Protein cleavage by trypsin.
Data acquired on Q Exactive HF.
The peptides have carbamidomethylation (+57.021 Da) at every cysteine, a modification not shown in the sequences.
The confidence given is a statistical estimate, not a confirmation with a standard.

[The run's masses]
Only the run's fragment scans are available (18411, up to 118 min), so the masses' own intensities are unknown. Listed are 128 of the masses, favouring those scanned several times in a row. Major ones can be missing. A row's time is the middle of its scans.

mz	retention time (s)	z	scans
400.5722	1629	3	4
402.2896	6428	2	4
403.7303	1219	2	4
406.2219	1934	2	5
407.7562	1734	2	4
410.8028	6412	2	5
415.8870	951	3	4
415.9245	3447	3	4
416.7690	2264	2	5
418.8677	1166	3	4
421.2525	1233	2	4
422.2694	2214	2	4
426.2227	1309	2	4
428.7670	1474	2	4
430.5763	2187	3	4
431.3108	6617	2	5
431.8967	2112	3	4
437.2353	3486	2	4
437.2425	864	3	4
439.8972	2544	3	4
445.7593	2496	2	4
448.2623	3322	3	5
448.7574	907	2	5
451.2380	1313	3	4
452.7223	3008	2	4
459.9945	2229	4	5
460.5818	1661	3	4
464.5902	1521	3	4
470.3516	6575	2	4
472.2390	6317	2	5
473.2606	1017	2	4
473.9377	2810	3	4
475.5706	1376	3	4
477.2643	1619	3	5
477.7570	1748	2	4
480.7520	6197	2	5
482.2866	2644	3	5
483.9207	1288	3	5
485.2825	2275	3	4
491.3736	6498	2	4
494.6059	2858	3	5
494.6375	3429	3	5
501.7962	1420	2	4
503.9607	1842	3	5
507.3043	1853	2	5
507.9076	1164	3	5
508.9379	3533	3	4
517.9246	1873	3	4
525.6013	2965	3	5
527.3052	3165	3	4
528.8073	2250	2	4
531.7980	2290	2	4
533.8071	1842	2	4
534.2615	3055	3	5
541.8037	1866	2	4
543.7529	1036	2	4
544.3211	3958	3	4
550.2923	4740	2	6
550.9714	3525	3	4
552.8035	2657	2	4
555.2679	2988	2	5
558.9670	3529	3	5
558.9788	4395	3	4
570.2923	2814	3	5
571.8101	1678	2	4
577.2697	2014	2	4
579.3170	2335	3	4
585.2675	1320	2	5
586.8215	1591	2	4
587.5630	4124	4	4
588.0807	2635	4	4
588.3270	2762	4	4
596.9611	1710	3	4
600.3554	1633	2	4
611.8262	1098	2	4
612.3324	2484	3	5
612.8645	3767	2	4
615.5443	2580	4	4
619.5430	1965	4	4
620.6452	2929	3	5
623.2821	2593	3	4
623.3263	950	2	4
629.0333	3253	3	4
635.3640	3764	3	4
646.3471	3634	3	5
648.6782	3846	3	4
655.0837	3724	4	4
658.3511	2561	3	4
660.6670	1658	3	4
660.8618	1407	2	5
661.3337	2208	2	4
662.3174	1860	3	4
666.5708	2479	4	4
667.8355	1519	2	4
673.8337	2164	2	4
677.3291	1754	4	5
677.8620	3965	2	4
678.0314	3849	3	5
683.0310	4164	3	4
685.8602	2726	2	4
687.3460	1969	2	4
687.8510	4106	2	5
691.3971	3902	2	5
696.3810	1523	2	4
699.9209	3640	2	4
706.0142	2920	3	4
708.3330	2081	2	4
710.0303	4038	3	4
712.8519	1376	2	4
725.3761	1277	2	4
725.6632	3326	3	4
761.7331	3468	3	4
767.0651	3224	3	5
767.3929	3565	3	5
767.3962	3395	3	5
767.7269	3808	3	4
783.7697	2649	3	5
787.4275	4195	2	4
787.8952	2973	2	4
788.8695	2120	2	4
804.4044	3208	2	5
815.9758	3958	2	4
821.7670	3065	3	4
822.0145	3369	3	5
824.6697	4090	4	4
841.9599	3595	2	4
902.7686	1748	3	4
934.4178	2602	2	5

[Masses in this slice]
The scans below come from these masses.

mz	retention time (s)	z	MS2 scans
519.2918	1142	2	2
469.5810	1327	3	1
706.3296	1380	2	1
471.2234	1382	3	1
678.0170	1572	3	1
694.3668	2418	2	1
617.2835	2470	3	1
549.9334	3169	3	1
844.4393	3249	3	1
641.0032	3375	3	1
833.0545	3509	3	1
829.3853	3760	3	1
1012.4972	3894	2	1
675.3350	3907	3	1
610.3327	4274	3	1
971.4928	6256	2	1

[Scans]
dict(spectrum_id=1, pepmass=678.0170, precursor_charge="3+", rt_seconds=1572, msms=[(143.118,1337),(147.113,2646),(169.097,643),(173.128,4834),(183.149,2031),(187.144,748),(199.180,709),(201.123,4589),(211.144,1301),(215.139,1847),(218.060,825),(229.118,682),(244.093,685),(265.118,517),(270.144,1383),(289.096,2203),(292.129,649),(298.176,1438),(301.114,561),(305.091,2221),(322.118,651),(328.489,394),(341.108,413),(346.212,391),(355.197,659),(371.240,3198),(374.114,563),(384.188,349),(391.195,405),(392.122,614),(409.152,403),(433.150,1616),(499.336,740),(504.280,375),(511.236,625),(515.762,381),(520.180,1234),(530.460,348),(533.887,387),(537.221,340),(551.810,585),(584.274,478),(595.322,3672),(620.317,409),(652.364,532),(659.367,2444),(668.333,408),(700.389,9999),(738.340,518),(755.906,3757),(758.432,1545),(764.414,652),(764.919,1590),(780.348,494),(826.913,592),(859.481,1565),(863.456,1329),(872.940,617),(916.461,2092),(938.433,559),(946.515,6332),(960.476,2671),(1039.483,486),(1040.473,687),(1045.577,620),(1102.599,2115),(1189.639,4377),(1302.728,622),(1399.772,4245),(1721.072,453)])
Peak annotations: 173.128 a2 | 183.149 internal-PL-CO | 201.123 b2 | 211.144 internal-PL | 218.060 internal-GC | 270.144 b3-H2O | 289.096 internal-CQ | 298.176 internal-PLS | 305.091 internal-SGC | 355.197 internal-PLSG | 371.240 y3 | 392.122 internal-SSGC | 433.150 internal-SGCQ | 499.336 y4 | 551.810 y10(2+) | 595.322 y11(2+) | 659.367 y5 | 700.389 y13(2+) | 755.906 y14-NH3(2+) | 758.432 y6 | 764.414 y14(2+) | 859.481 y7 | 872.940 y16(2+) | 916.461 y17(2+) | 946.515 y8 | 1045.577 y9 | 1102.599 y10 | 1189.639 y11 | 1302.728 y12 | 1399.772 y13
Putative peptide: ISSGCQPLSGVSTVCKPVR, firm, 99%

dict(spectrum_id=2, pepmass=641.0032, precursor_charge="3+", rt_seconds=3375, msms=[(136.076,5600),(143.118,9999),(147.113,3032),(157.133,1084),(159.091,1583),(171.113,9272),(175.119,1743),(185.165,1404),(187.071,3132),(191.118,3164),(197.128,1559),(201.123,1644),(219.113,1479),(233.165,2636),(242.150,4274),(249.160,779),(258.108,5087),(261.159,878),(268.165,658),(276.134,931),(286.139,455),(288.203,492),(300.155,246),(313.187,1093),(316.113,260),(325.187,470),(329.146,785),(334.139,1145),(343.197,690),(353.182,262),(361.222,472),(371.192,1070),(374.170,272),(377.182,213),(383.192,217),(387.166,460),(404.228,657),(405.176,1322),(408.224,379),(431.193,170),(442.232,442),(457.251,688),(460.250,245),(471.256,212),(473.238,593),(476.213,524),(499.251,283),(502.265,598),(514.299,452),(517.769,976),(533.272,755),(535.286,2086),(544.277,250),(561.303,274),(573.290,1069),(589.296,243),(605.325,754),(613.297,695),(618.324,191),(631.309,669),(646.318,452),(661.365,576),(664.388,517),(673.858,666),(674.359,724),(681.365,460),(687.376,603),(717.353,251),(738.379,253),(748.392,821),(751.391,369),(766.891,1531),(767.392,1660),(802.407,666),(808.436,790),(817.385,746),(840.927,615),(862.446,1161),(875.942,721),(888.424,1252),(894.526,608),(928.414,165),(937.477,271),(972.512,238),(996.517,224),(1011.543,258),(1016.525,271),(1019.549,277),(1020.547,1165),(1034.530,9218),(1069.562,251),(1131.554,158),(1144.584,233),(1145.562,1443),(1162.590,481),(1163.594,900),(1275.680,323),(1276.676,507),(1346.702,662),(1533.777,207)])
Peak annotations: 143.118 a2 | 147.113 y1 | 159.091 imm(W) | 171.113 b2 | 187.071 internal-GE | 191.118 internal-AF-CO | 201.123 y2-NH3 | 219.113 internal-AF | 242.150 b3 | 258.108 internal-GEA | 276.134 internal-AFG | 313.187 internal-ALQ | 334.139 internal-FGE | 371.192 internal-GEAL | 374.170 internal-PEF | 387.166 internal-EWA | 404.228 y3 | 405.176 internal-AFGE | 442.232 internal-EALQ | 502.265 internal-PEFK | 517.769 y8(2+) | 533.272 y4 | 573.290 y9-NH3(2+) | 618.324 a7 | 631.309 internal-PEFKE | 646.318 b7 | 661.365 y5 | 673.858 y11(2+) | 674.359 y11(2+) iso1 | 738.379 y12(2+) | 766.891 y13(2+) | 767.392 y13(2+) iso1 | 808.436 y6 | 817.385 internal-PEFKEW | 875.942 y15(2+) | 937.477 y7 | 1016.525 y8-H2O | 1034.530 y8 | 1144.584 y9-H2O | 1145.562 y9-NH3 | 1162.590 y9 | 1275.680 y10 | 1346.702 y11
Putative peptide: AVAFGEALQPEFKEWAK, firm, 99%

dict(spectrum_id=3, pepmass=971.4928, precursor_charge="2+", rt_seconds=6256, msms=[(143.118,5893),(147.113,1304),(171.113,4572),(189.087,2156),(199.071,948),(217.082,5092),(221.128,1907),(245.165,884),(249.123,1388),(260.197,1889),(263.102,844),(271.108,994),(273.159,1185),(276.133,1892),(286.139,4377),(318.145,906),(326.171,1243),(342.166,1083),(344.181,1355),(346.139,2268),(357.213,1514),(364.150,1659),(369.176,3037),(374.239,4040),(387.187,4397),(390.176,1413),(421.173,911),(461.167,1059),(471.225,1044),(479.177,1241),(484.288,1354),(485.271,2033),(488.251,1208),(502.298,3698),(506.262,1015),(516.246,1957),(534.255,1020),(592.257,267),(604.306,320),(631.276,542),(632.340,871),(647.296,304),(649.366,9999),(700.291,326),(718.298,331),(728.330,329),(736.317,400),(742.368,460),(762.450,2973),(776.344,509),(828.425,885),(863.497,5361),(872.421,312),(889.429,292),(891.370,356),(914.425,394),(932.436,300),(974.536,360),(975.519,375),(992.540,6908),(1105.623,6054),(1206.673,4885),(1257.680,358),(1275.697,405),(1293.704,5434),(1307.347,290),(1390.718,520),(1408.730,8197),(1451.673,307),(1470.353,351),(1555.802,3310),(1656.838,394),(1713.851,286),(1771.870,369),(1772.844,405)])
Peak annotations: 143.118 a2 | 147.113 y1 | 171.113 b2 | 189.087 internal-ST | 199.071 internal-DT-H2O | 217.082 internal-DT | 221.128 internal-TF-CO | 249.123 internal-TF | 260.197 y2 | 263.102 internal-FD | 276.133 internal-FQ | 286.139 b3 | 326.171 internal-TLE-H2O | 344.181 internal-TLE | 346.139 internal-DTF-H2O | 357.213 y3-NH3 | 364.150 internal-DTF | 369.176 b4-H2O | 374.239 y3 | 387.187 b4 | 390.176 internal-FQN | 479.177 internal-DTFD | 484.288 y4-H2O | 485.271 y4-NH3 | 502.298 y4 | 506.262 a5 | 516.246 b5-H2O | 534.255 b5 | 631.276 b6-H2O | 632.340 y5-NH3 | 649.366 y5 | 718.298 b7-H2O | 736.317 b7 | 762.450 y6 | 863.497 y7 | 932.436 b9-H2O | 974.536 y8-H2O | 975.519 y8-NH3 | 992.540 y8 | 1105.623 y9 | 1206.673 y10 | 1275.697 y11-H2O | 1293.704 y11 | 1390.718 y12-H2O | 1408.730 y12 | 1555.802 y13 | 1656.838 y14 | 1771.870 y15
Putative peptide: GLDTFDSTLETIFQNLK, firm, 99%

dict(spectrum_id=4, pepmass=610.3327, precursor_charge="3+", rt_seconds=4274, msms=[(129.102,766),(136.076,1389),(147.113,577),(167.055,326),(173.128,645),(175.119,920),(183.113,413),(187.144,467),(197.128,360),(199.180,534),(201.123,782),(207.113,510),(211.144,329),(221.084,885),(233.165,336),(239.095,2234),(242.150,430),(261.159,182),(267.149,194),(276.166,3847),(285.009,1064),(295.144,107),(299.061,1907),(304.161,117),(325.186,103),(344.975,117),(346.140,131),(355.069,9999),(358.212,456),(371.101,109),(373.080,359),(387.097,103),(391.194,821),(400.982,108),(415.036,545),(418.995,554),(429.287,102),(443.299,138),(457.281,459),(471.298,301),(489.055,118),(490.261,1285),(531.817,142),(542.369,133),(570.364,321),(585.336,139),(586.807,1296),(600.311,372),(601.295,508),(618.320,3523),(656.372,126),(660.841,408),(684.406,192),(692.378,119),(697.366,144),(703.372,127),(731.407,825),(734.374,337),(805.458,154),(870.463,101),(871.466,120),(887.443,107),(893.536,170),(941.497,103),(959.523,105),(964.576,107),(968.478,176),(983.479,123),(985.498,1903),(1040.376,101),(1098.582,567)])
Peak annotations: 175.119 y1 | 197.128 b2 | 276.166 y2 | 358.212 internal-PLF | 391.194 y3 | 429.287 a4 | 457.281 b4 | 471.298 internal-PLFI | 490.261 y4 | 542.369 a5 | 570.364 b5 | 585.336 internal-PLFIN | 600.311 y5-H2O | 601.295 y5-NH3 | 618.320 y5 | 684.406 b6 | 731.407 y6 | 870.463 b8 | 941.497 y8-H2O | 959.523 y8 | 968.478 b9-NH3 | 985.498 b9 | 1098.582 b10
Putative peptide: VPLFINEGDLIQVDTR, firm, 99%

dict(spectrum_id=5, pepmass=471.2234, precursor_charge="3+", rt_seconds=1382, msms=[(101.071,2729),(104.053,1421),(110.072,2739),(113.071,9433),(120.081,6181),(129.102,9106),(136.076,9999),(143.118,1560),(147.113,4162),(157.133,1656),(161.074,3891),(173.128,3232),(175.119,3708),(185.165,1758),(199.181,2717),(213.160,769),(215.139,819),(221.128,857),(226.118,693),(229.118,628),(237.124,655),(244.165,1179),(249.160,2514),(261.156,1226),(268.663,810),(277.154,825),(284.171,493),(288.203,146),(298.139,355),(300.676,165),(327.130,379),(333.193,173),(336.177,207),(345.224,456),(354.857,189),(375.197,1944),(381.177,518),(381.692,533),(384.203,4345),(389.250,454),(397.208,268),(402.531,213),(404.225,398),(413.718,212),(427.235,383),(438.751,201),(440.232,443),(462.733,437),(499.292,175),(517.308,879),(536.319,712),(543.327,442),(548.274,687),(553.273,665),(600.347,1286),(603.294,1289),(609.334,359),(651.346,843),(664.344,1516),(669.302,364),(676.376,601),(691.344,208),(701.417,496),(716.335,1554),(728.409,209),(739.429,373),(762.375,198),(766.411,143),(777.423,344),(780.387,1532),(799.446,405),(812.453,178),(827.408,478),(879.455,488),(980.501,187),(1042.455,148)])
Peak annotations: 101.071 imm(Q) | 104.053 imm(M) | 120.081 imm(F) | 129.102 y1-H2O | 147.113 y1 | 161.074 a2 | 261.156 y2 | 268.663 y4(2+) | 381.692 y6-H2O(2+) | 389.250 y3 | 440.232 y7(2+) | 536.319 y4 | 548.274 y9(2+) | 603.294 y10-H2O(2+) | 651.346 y5 | 669.302 y11-NH3(2+) | 762.375 y6-H2O | 780.387 y6 | 879.455 y7 | 980.501 y8
Putative peptide: GMQDTVEDFKNK, firm, 99%

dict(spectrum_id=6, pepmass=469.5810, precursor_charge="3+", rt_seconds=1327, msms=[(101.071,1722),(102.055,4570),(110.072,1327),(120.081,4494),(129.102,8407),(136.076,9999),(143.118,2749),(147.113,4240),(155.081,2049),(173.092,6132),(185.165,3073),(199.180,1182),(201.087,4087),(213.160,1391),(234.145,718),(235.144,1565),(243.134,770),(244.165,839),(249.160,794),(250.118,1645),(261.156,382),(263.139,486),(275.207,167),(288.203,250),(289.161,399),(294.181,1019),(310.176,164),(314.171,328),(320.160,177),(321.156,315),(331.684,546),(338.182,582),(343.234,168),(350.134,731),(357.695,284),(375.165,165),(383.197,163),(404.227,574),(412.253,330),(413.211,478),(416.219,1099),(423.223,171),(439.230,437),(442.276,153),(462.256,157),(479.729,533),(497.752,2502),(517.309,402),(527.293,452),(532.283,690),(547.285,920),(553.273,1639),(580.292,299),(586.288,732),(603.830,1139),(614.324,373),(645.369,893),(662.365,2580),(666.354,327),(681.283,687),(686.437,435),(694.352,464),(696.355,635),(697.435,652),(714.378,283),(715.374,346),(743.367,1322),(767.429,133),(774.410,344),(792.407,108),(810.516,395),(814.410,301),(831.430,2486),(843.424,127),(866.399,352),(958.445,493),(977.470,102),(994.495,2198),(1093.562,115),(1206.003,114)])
Peak annotations: 102.055 imm(E) | 129.102 y1-H2O | 136.076 imm(Y) | 147.113 y1 | 173.092 a2 | 201.087 b2 | 261.156 y2 | 314.171 b3 | 320.160 internal-VYG | 350.134 internal-YGE | 416.219 y7(2+) | 497.752 y8(2+) | 532.283 y4 | 547.285 y9(2+) | 603.830 y10(2+) | 645.369 y5 | 774.410 y6 | 814.410 y7-NH3 | 831.430 y7 | 977.470 y8-NH3 | 994.495 y8 | 1093.562 y9
Putative peptide: AEIVYGEIDRNK, firm, 99%

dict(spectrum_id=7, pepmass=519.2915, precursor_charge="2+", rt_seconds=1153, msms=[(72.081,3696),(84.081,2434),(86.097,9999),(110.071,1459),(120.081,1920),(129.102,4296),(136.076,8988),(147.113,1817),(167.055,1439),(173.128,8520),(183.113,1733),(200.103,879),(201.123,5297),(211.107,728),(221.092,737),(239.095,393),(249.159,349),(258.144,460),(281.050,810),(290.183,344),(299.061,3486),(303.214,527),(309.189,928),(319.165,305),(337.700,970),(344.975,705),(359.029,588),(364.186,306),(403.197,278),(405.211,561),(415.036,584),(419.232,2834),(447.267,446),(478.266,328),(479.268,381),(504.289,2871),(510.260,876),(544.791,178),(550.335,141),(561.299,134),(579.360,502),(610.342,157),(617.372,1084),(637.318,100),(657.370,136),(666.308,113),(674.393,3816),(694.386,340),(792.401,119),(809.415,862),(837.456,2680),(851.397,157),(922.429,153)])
Peak annotations: 84.081 imm(K-NH3) | 86.097 imm(L/I) | 136.076 imm(Y) | 173.128 a2 | 183.113 b2-H2O | 201.123 b2 | 221.092 internal-YG | 303.214 y2 | 309.189 y6(2+) | 337.700 y7(2+) | 364.186 b3 | 403.197 b4-H2O | 419.232 y8(2+) | 447.267 y4 | 504.289 y5 | 617.372 y6 | 657.370 y7-NH3 | 674.393 y7 | 837.456 y8
Putative peptide: SLYGLGGSKR, good, 90%

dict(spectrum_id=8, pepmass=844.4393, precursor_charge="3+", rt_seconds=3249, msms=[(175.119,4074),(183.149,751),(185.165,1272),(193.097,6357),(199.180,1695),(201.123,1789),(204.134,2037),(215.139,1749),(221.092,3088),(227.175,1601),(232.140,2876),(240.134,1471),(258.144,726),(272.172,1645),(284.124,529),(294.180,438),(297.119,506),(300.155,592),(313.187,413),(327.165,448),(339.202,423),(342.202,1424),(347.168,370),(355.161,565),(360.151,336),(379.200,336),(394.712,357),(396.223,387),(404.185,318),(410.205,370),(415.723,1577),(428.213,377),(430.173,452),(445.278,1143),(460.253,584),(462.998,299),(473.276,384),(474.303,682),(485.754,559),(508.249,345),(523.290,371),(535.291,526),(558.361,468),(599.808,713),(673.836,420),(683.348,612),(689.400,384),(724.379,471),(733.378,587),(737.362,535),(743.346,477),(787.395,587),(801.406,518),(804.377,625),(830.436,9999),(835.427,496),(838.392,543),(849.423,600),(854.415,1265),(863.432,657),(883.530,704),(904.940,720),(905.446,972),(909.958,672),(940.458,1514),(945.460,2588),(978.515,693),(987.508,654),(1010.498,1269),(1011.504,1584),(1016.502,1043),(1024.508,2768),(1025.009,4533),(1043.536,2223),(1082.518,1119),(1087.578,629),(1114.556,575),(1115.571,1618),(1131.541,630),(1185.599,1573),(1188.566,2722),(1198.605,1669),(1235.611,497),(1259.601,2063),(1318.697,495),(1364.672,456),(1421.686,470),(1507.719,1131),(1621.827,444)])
Peak annotations: 175.119 y1 | 313.187 internal-IAAG | 339.202 b3-NH3 | 415.723 y8(2+) | 430.173 internal-AGWD | 474.303 y4 | 733.378 y7 | 801.406 b7 | 830.436 y8 | 945.460 y9 | 987.508 b9 | 1131.541 y10 | 1188.566 y11 | 1259.601 y12
Putative peptide: LNKETNTVSVIAAGWDPGSDSIVR via the M+2 peak, good, 90%

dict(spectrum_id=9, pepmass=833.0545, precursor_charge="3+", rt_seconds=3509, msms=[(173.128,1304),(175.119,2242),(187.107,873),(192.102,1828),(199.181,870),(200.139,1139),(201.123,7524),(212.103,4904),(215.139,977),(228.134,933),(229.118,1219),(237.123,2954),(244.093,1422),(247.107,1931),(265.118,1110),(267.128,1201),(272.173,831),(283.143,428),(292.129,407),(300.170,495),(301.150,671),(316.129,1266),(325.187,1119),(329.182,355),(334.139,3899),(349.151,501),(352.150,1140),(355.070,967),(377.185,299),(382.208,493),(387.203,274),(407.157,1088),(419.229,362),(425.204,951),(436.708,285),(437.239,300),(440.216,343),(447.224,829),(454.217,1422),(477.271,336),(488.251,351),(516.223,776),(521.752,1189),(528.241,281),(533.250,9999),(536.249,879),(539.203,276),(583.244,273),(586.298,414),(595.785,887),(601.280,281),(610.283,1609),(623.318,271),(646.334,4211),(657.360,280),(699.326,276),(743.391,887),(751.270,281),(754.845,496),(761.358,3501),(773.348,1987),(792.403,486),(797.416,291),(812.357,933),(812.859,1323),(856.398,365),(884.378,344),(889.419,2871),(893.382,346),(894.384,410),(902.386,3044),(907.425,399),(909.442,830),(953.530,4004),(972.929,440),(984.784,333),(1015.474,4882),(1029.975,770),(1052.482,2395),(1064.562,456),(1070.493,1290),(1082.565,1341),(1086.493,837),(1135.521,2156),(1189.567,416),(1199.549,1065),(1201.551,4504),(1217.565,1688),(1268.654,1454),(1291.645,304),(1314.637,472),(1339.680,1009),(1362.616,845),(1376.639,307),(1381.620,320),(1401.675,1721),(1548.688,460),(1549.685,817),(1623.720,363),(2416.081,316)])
Peak annotations: 175.119 y1 | 201.123 a2 | 229.118 b2 | 267.128 y4(2+) | 325.187 internal-IPN | 382.208 internal-PNIG | 407.157 internal-YQD | 440.216 b4 | 516.223 y4-NH3 | 533.250 y4 | 646.334 y5 | 761.358 y6 | 889.419 y7 | 972.929 y16(2+) | 1052.482 y8 | 1086.493 y18(2+) | 1199.549 y9 | 1362.616 y10 | 1548.688 y12 | 1549.685 y12 iso1
Putative peptide: DIPNIGTTHADYFYQDIPCTR, firm, 99%

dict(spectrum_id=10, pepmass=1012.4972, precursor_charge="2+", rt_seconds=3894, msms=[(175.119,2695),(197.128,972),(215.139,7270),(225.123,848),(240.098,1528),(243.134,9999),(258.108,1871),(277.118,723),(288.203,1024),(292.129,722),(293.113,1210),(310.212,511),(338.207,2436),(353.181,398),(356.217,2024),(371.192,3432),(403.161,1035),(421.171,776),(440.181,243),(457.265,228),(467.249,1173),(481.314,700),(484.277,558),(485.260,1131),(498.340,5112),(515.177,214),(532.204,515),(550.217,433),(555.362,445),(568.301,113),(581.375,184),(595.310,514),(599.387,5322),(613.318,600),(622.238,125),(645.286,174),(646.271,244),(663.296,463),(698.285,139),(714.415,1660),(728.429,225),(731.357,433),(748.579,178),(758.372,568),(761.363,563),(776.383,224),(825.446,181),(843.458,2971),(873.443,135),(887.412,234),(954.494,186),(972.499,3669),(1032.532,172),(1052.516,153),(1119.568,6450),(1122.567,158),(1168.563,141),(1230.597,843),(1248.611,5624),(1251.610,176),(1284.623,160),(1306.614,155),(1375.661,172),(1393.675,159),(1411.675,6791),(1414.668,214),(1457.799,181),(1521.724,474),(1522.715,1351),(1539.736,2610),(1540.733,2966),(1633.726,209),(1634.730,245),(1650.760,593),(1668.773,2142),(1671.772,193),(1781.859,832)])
Peak annotations: 175.119 y1 | 215.139 a2 | 225.123 b2-H2O | 240.098 internal-EQ-H2O | 243.134 b2 | 258.108 internal-EQ | 277.118 internal-EF | 288.203 y2 | 292.129 internal-QY | 293.113 internal-YE | 338.207 b3-H2O | 353.181 internal-LEQ-H2O | 356.217 b3 | 371.192 internal-LEQ | 403.161 internal-EQY-H2O | 421.171 internal-EQY | 440.181 internal-YEF | 457.265 a4 | 467.249 b4-H2O | 481.314 y4-NH3 | 484.277 internal-ILEQ | 485.260 b4 | 498.340 y4 | 550.217 internal-EQYE | 581.375 y5-H2O | 595.310 b5-H2O | 599.387 y5 | 613.318 b5 | 714.415 y6 | 758.372 b6-H2O | 761.363 y12-H2O(2+) | 776.383 b6 | 825.446 y7-H2O | 843.458 y7 | 887.412 b7-H2O | 954.494 y8-H2O | 972.499 y8 | 1119.568 y9 | 1230.597 y10-H2O | 1248.611 y10 | 1393.675 y11-H2O | 1411.675 y11 | 1521.724 y12-H2O | 1522.715 y12-NH3 | 1539.736 y12 | 1540.733 y12 iso1 | 1650.760 y13-H2O | 1668.773 y13 | 1781.859 y14
Putative peptide: EILEQYEFEEDTPIIR, firm, 99%

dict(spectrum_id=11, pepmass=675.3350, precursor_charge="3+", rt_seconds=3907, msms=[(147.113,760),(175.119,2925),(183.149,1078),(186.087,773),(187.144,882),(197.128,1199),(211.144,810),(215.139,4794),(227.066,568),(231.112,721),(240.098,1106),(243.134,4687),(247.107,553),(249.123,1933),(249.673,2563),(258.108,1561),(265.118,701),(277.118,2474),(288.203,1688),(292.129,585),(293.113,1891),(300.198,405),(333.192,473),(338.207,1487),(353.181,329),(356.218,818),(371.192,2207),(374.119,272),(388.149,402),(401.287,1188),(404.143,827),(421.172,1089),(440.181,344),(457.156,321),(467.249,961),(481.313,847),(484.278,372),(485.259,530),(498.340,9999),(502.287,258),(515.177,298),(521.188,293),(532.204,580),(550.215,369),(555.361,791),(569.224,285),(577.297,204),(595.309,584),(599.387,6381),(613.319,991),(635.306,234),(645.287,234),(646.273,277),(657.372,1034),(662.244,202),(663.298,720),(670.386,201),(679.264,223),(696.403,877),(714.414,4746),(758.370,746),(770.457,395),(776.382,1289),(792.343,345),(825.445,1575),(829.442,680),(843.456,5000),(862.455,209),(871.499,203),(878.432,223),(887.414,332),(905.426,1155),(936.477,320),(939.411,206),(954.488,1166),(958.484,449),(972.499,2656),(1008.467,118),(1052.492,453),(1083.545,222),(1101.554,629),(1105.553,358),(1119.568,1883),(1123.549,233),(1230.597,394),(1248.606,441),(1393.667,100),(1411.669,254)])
Same neutral mass as scan 10, in a different charge state and at about the same time. Recurring here: scan 10's y4, y5, y6, y7, y8, y9, y10 and y11.
Peak annotations: 175.119 y1 | 183.149 internal-PI-CO | 211.144 internal-PI | 215.139 a2 | 240.098 internal-EQ-H2O | 243.134 b2 | 249.123 internal-EF-CO | 249.673 y4(2+) | 258.108 internal-EQ | 265.118 internal-YE-CO | 277.118 internal-EF | 288.203 y2 | 292.129 internal-QY | 293.113 internal-YE | 300.198 y5(2+) | 338.207 b3-H2O | 353.181 internal-LEQ-H2O | 356.218 b3 | 371.192 internal-LEQ | 374.119 internal-EED | 401.287 y3 | 421.172 internal-EQY | 440.181 internal-YEF | 467.249 b4-H2O | 481.313 y4-NH3 | 484.278 internal-ILEQ | 485.259 b4 | 498.340 y4 | 521.188 internal-FEED | 550.215 internal-EQYE | 569.224 internal-YEFE | 595.309 b5-H2O | 599.387 y5 | 613.319 b5 | 696.403 y6-H2O | 714.414 y6 | 758.370 b6-H2O | 776.382 b6 | 825.445 y7-H2O | 843.456 y7 | 887.414 b7-H2O | 905.426 b7 | 954.488 y8-H2O | 972.499 y8 | 1052.492 b8 | 1101.554 y9-H2O | 1119.568 y9 | 1230.597 y10-H2O | 1248.606 y10 | 1393.667 y11-H2O | 1411.669 y11
Putative peptide: EILEQYEFEEDTPIIR, firm, 99%

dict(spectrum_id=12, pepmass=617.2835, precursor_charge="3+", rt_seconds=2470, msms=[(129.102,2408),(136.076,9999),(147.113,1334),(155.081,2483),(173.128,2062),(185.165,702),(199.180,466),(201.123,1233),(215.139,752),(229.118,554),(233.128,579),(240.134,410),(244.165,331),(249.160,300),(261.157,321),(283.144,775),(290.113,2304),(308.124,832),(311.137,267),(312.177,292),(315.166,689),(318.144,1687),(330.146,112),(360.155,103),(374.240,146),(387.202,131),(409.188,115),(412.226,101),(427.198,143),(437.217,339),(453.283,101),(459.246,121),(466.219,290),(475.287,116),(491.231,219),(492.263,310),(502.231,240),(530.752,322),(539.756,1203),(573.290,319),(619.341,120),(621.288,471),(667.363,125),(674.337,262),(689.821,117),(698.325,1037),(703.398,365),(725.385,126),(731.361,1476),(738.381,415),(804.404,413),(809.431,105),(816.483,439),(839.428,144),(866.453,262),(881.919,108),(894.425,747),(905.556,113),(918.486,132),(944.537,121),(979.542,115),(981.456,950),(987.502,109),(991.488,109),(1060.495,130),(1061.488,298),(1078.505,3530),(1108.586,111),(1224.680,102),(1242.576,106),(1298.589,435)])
Peak annotations: 136.076 imm(Y) | 155.081 internal-PG | 283.144 internal-YF-CO | 290.113 b3-H2O | 308.124 b3 | 311.137 internal-YF | 312.177 y2 | 318.144 internal-PGY | 459.246 y3 | 491.231 y8(2+) | 502.231 internal-PGYPS | 530.752 y9-H2O(2+) | 539.756 y9(2+) | 573.290 y4 | 621.288 y10(2+) | 674.337 y5 | 698.325 y12(2+) | 731.361 y6 | 894.425 y7 | 981.456 y8 | 1060.495 y9-H2O | 1061.488 y9-NH3 | 1078.505 y9 | 1298.589 y11
Putative peptide: GSYFPGYPSYGTNFHR, firm, 99%

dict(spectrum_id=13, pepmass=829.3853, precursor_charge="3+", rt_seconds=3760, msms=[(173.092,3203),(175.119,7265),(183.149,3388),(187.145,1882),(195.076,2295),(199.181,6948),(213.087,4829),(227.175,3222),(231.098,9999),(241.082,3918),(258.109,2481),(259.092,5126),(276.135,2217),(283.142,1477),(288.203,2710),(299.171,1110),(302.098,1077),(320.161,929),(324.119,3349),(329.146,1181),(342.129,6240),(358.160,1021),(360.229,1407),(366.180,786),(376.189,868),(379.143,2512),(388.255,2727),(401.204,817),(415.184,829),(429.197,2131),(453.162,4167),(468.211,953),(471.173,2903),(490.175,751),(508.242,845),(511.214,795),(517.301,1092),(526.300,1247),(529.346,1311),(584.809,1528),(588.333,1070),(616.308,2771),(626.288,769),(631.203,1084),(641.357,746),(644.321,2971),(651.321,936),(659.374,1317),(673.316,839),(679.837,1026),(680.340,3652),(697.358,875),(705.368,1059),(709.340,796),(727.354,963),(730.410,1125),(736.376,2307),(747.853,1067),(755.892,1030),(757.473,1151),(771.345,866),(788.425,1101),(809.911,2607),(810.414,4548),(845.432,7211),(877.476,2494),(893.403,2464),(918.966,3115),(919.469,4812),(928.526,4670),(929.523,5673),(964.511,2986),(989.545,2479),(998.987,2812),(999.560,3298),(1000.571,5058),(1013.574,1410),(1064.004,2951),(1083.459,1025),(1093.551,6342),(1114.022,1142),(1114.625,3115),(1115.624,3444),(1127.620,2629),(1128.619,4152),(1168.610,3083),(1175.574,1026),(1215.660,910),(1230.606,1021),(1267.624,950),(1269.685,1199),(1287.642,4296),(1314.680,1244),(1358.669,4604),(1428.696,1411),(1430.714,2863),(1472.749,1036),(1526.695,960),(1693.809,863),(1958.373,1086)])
Peak annotations: 231.098 a2 | 241.082 b2-H2O | 258.109 internal-AEG | 259.092 b2 | 329.146 internal-AAEG | 342.129 b3-H2O | 366.180 internal-FAF | 379.143 internal-CFA | 388.255 y4 | 471.173 b4-H2O | 517.301 y5 | 588.333 y6 | 631.203 b5-H2O | 641.357 y7-H2O | 644.321 y13(2+) | 659.374 y7 | 679.837 y14(2+) | 680.340 y14(2+) iso1 | 709.340 y20(3+) | 730.410 y8 | 736.376 y15(2+) | 809.911 y16(2+) | 810.414 y16(2+) iso1 | 845.432 y17(2+) | 877.476 y9 | 918.966 y18(2+) | 919.469 y18(2+) iso1 | 964.511 y10 | 998.987 y19(2+) | 1093.551 y11 | 1114.022 y21(2+) | 1230.606 y12 | 1287.642 y13 | 1358.669 y14
Putative peptide: EETECFAFLAGHESFAAAEGAIK via the M+1 peak, firm, 99%

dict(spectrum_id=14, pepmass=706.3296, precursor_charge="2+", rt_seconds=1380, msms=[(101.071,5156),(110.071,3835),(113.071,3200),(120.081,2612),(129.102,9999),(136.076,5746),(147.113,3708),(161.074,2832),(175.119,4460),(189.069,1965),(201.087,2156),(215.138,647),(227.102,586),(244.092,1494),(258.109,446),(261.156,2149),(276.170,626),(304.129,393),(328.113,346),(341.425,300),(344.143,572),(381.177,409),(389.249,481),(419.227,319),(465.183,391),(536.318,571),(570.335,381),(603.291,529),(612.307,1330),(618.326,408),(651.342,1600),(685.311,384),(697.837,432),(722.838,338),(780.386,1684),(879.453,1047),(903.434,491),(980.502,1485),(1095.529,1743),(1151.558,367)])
The same neutral mass as scan 5, at another charge and at about the same time. The peaks in common include scan 5's y1, y2, y3, y4, y5, y6, y7 and y8.
Peak annotations: 101.071 imm(Q) | 120.081 imm(F) | 129.102 y1-H2O | 147.113 y1 | 161.074 a2 | 189.069 b2 | 261.156 y2 | 344.143 internal-VED | 389.249 y3 | 536.318 y4 | 603.291 y10-H2O(2+) | 651.342 y5 | 780.386 y6 | 879.453 y7 | 980.502 y8 | 1095.529 y9
Putative peptide: GMQDTVEDFKNK, firm, 99%

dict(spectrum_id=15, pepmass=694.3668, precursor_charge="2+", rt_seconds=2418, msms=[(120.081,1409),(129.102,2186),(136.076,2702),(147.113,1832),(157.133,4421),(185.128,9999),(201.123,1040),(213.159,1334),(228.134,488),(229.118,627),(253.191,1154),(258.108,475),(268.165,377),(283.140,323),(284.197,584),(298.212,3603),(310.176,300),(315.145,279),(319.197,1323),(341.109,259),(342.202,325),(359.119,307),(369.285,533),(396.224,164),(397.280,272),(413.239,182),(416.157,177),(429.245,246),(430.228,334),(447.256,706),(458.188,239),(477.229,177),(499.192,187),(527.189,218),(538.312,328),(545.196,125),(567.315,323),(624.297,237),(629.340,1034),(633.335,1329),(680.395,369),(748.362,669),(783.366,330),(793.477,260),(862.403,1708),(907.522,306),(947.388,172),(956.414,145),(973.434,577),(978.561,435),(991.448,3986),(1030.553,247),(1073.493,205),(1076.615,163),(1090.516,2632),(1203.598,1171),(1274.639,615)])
Peak annotations: 129.102 y1-H2O | 147.113 y1 | 157.133 a2 | 185.128 b2 | 201.123 y2-NH3 | 213.159 internal-LV | 229.118 internal-VE | 284.197 internal-ALV | 298.212 b3 | 315.145 internal-WQ | 319.197 y3 | 341.109 internal-END-H2O | 342.202 internal-LVE | 359.119 internal-END | 369.285 a4 | 397.280 b4 | 413.239 internal-ALVE | 416.157 internal-NDW | 429.245 y4-H2O | 430.228 y4-NH3 | 447.256 y4 | 458.188 internal-VEND | 545.196 internal-ENDW | 633.335 y5 | 748.362 y6 | 862.403 y7 | 973.434 y8-H2O | 991.448 y8 | 1073.493 y9-NH3 | 1090.516 y9 | 1203.598 y10 | 1274.639 y11
Putative peptide: IALVENDWQTAK, firm, 99%

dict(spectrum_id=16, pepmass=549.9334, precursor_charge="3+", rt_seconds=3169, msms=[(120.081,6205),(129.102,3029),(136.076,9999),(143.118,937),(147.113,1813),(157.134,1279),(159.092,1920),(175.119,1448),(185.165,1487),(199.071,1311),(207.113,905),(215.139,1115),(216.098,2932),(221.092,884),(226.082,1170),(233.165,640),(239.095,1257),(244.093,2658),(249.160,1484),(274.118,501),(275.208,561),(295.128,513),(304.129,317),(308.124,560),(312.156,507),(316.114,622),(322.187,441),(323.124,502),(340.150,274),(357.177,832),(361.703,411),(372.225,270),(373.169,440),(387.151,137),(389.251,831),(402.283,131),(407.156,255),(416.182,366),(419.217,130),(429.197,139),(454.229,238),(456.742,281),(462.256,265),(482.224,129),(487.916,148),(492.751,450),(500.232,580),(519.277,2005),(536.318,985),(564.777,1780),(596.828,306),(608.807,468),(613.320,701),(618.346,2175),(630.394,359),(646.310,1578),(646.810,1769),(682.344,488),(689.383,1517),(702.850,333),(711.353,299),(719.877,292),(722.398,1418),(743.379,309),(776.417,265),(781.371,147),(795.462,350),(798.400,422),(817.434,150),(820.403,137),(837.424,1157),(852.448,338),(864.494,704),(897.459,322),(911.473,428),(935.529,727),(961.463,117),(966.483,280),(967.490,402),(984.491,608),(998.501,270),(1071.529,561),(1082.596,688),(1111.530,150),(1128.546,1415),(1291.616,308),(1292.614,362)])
Peak annotations: 120.081 imm(F) | 129.102 y1-H2O | 136.076 imm(Y) | 147.113 y1 | 159.092 imm(W) | 216.098 a2 | 221.092 internal-YG | 226.082 b2-H2O | 244.093 b2 | 275.208 y2 | 308.124 internal-YGS | 340.150 b3-NH3 | 357.177 b3 | 361.703 y5(2+) | 372.225 y3-NH3 | 389.251 y3 | 407.156 internal-GSFD | 419.217 y6(2+) | 492.751 y7(2+) | 536.318 y4 | 564.777 y9(2+) | 646.310 y10(2+) | 646.810 y10(2+) iso1 | 702.850 y11(2+) | 722.398 y5 | 820.403 y6-NH3 | 837.424 y6 | 966.483 y7-H2O | 984.491 y7 | 1071.529 y8 | 1111.530 y9-NH3 | 1128.546 y9 | 1291.616 y10 | 1292.614 y10 iso1
Putative peptide: NEIYGSFDWFNKK, firm, 99%

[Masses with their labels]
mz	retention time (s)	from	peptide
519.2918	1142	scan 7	SLYGLGGSKR
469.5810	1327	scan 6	AEIVYGEIDRNK
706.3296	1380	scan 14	GMQDTVEDFKNK
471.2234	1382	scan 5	GMQDTVEDFKNK
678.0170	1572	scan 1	ISSGCQPLSGVSTVCKPVR
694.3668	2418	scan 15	IALVENDWQTAK
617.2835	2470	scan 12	GSYFPGYPSYGTNFHR
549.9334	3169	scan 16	NEIYGSFDWFNKK
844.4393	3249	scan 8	LNKETNTVSVIAAGWDPGSDSIVR via the M+2 peak
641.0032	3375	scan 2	AVAFGEALQPEFKEWAK
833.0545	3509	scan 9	DIPNIGTTHADYFYQDIPCTR
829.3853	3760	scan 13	EETECFAFLAGHESFAAAEGAIK via the M+1 peak
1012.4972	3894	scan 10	EILEQYEFEEDTPIIR
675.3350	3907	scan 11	EILEQYEFEEDTPIIR
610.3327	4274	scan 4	VPLFINEGDLIQVDTR
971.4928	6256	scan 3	GLDTFDSTLETIFQNLK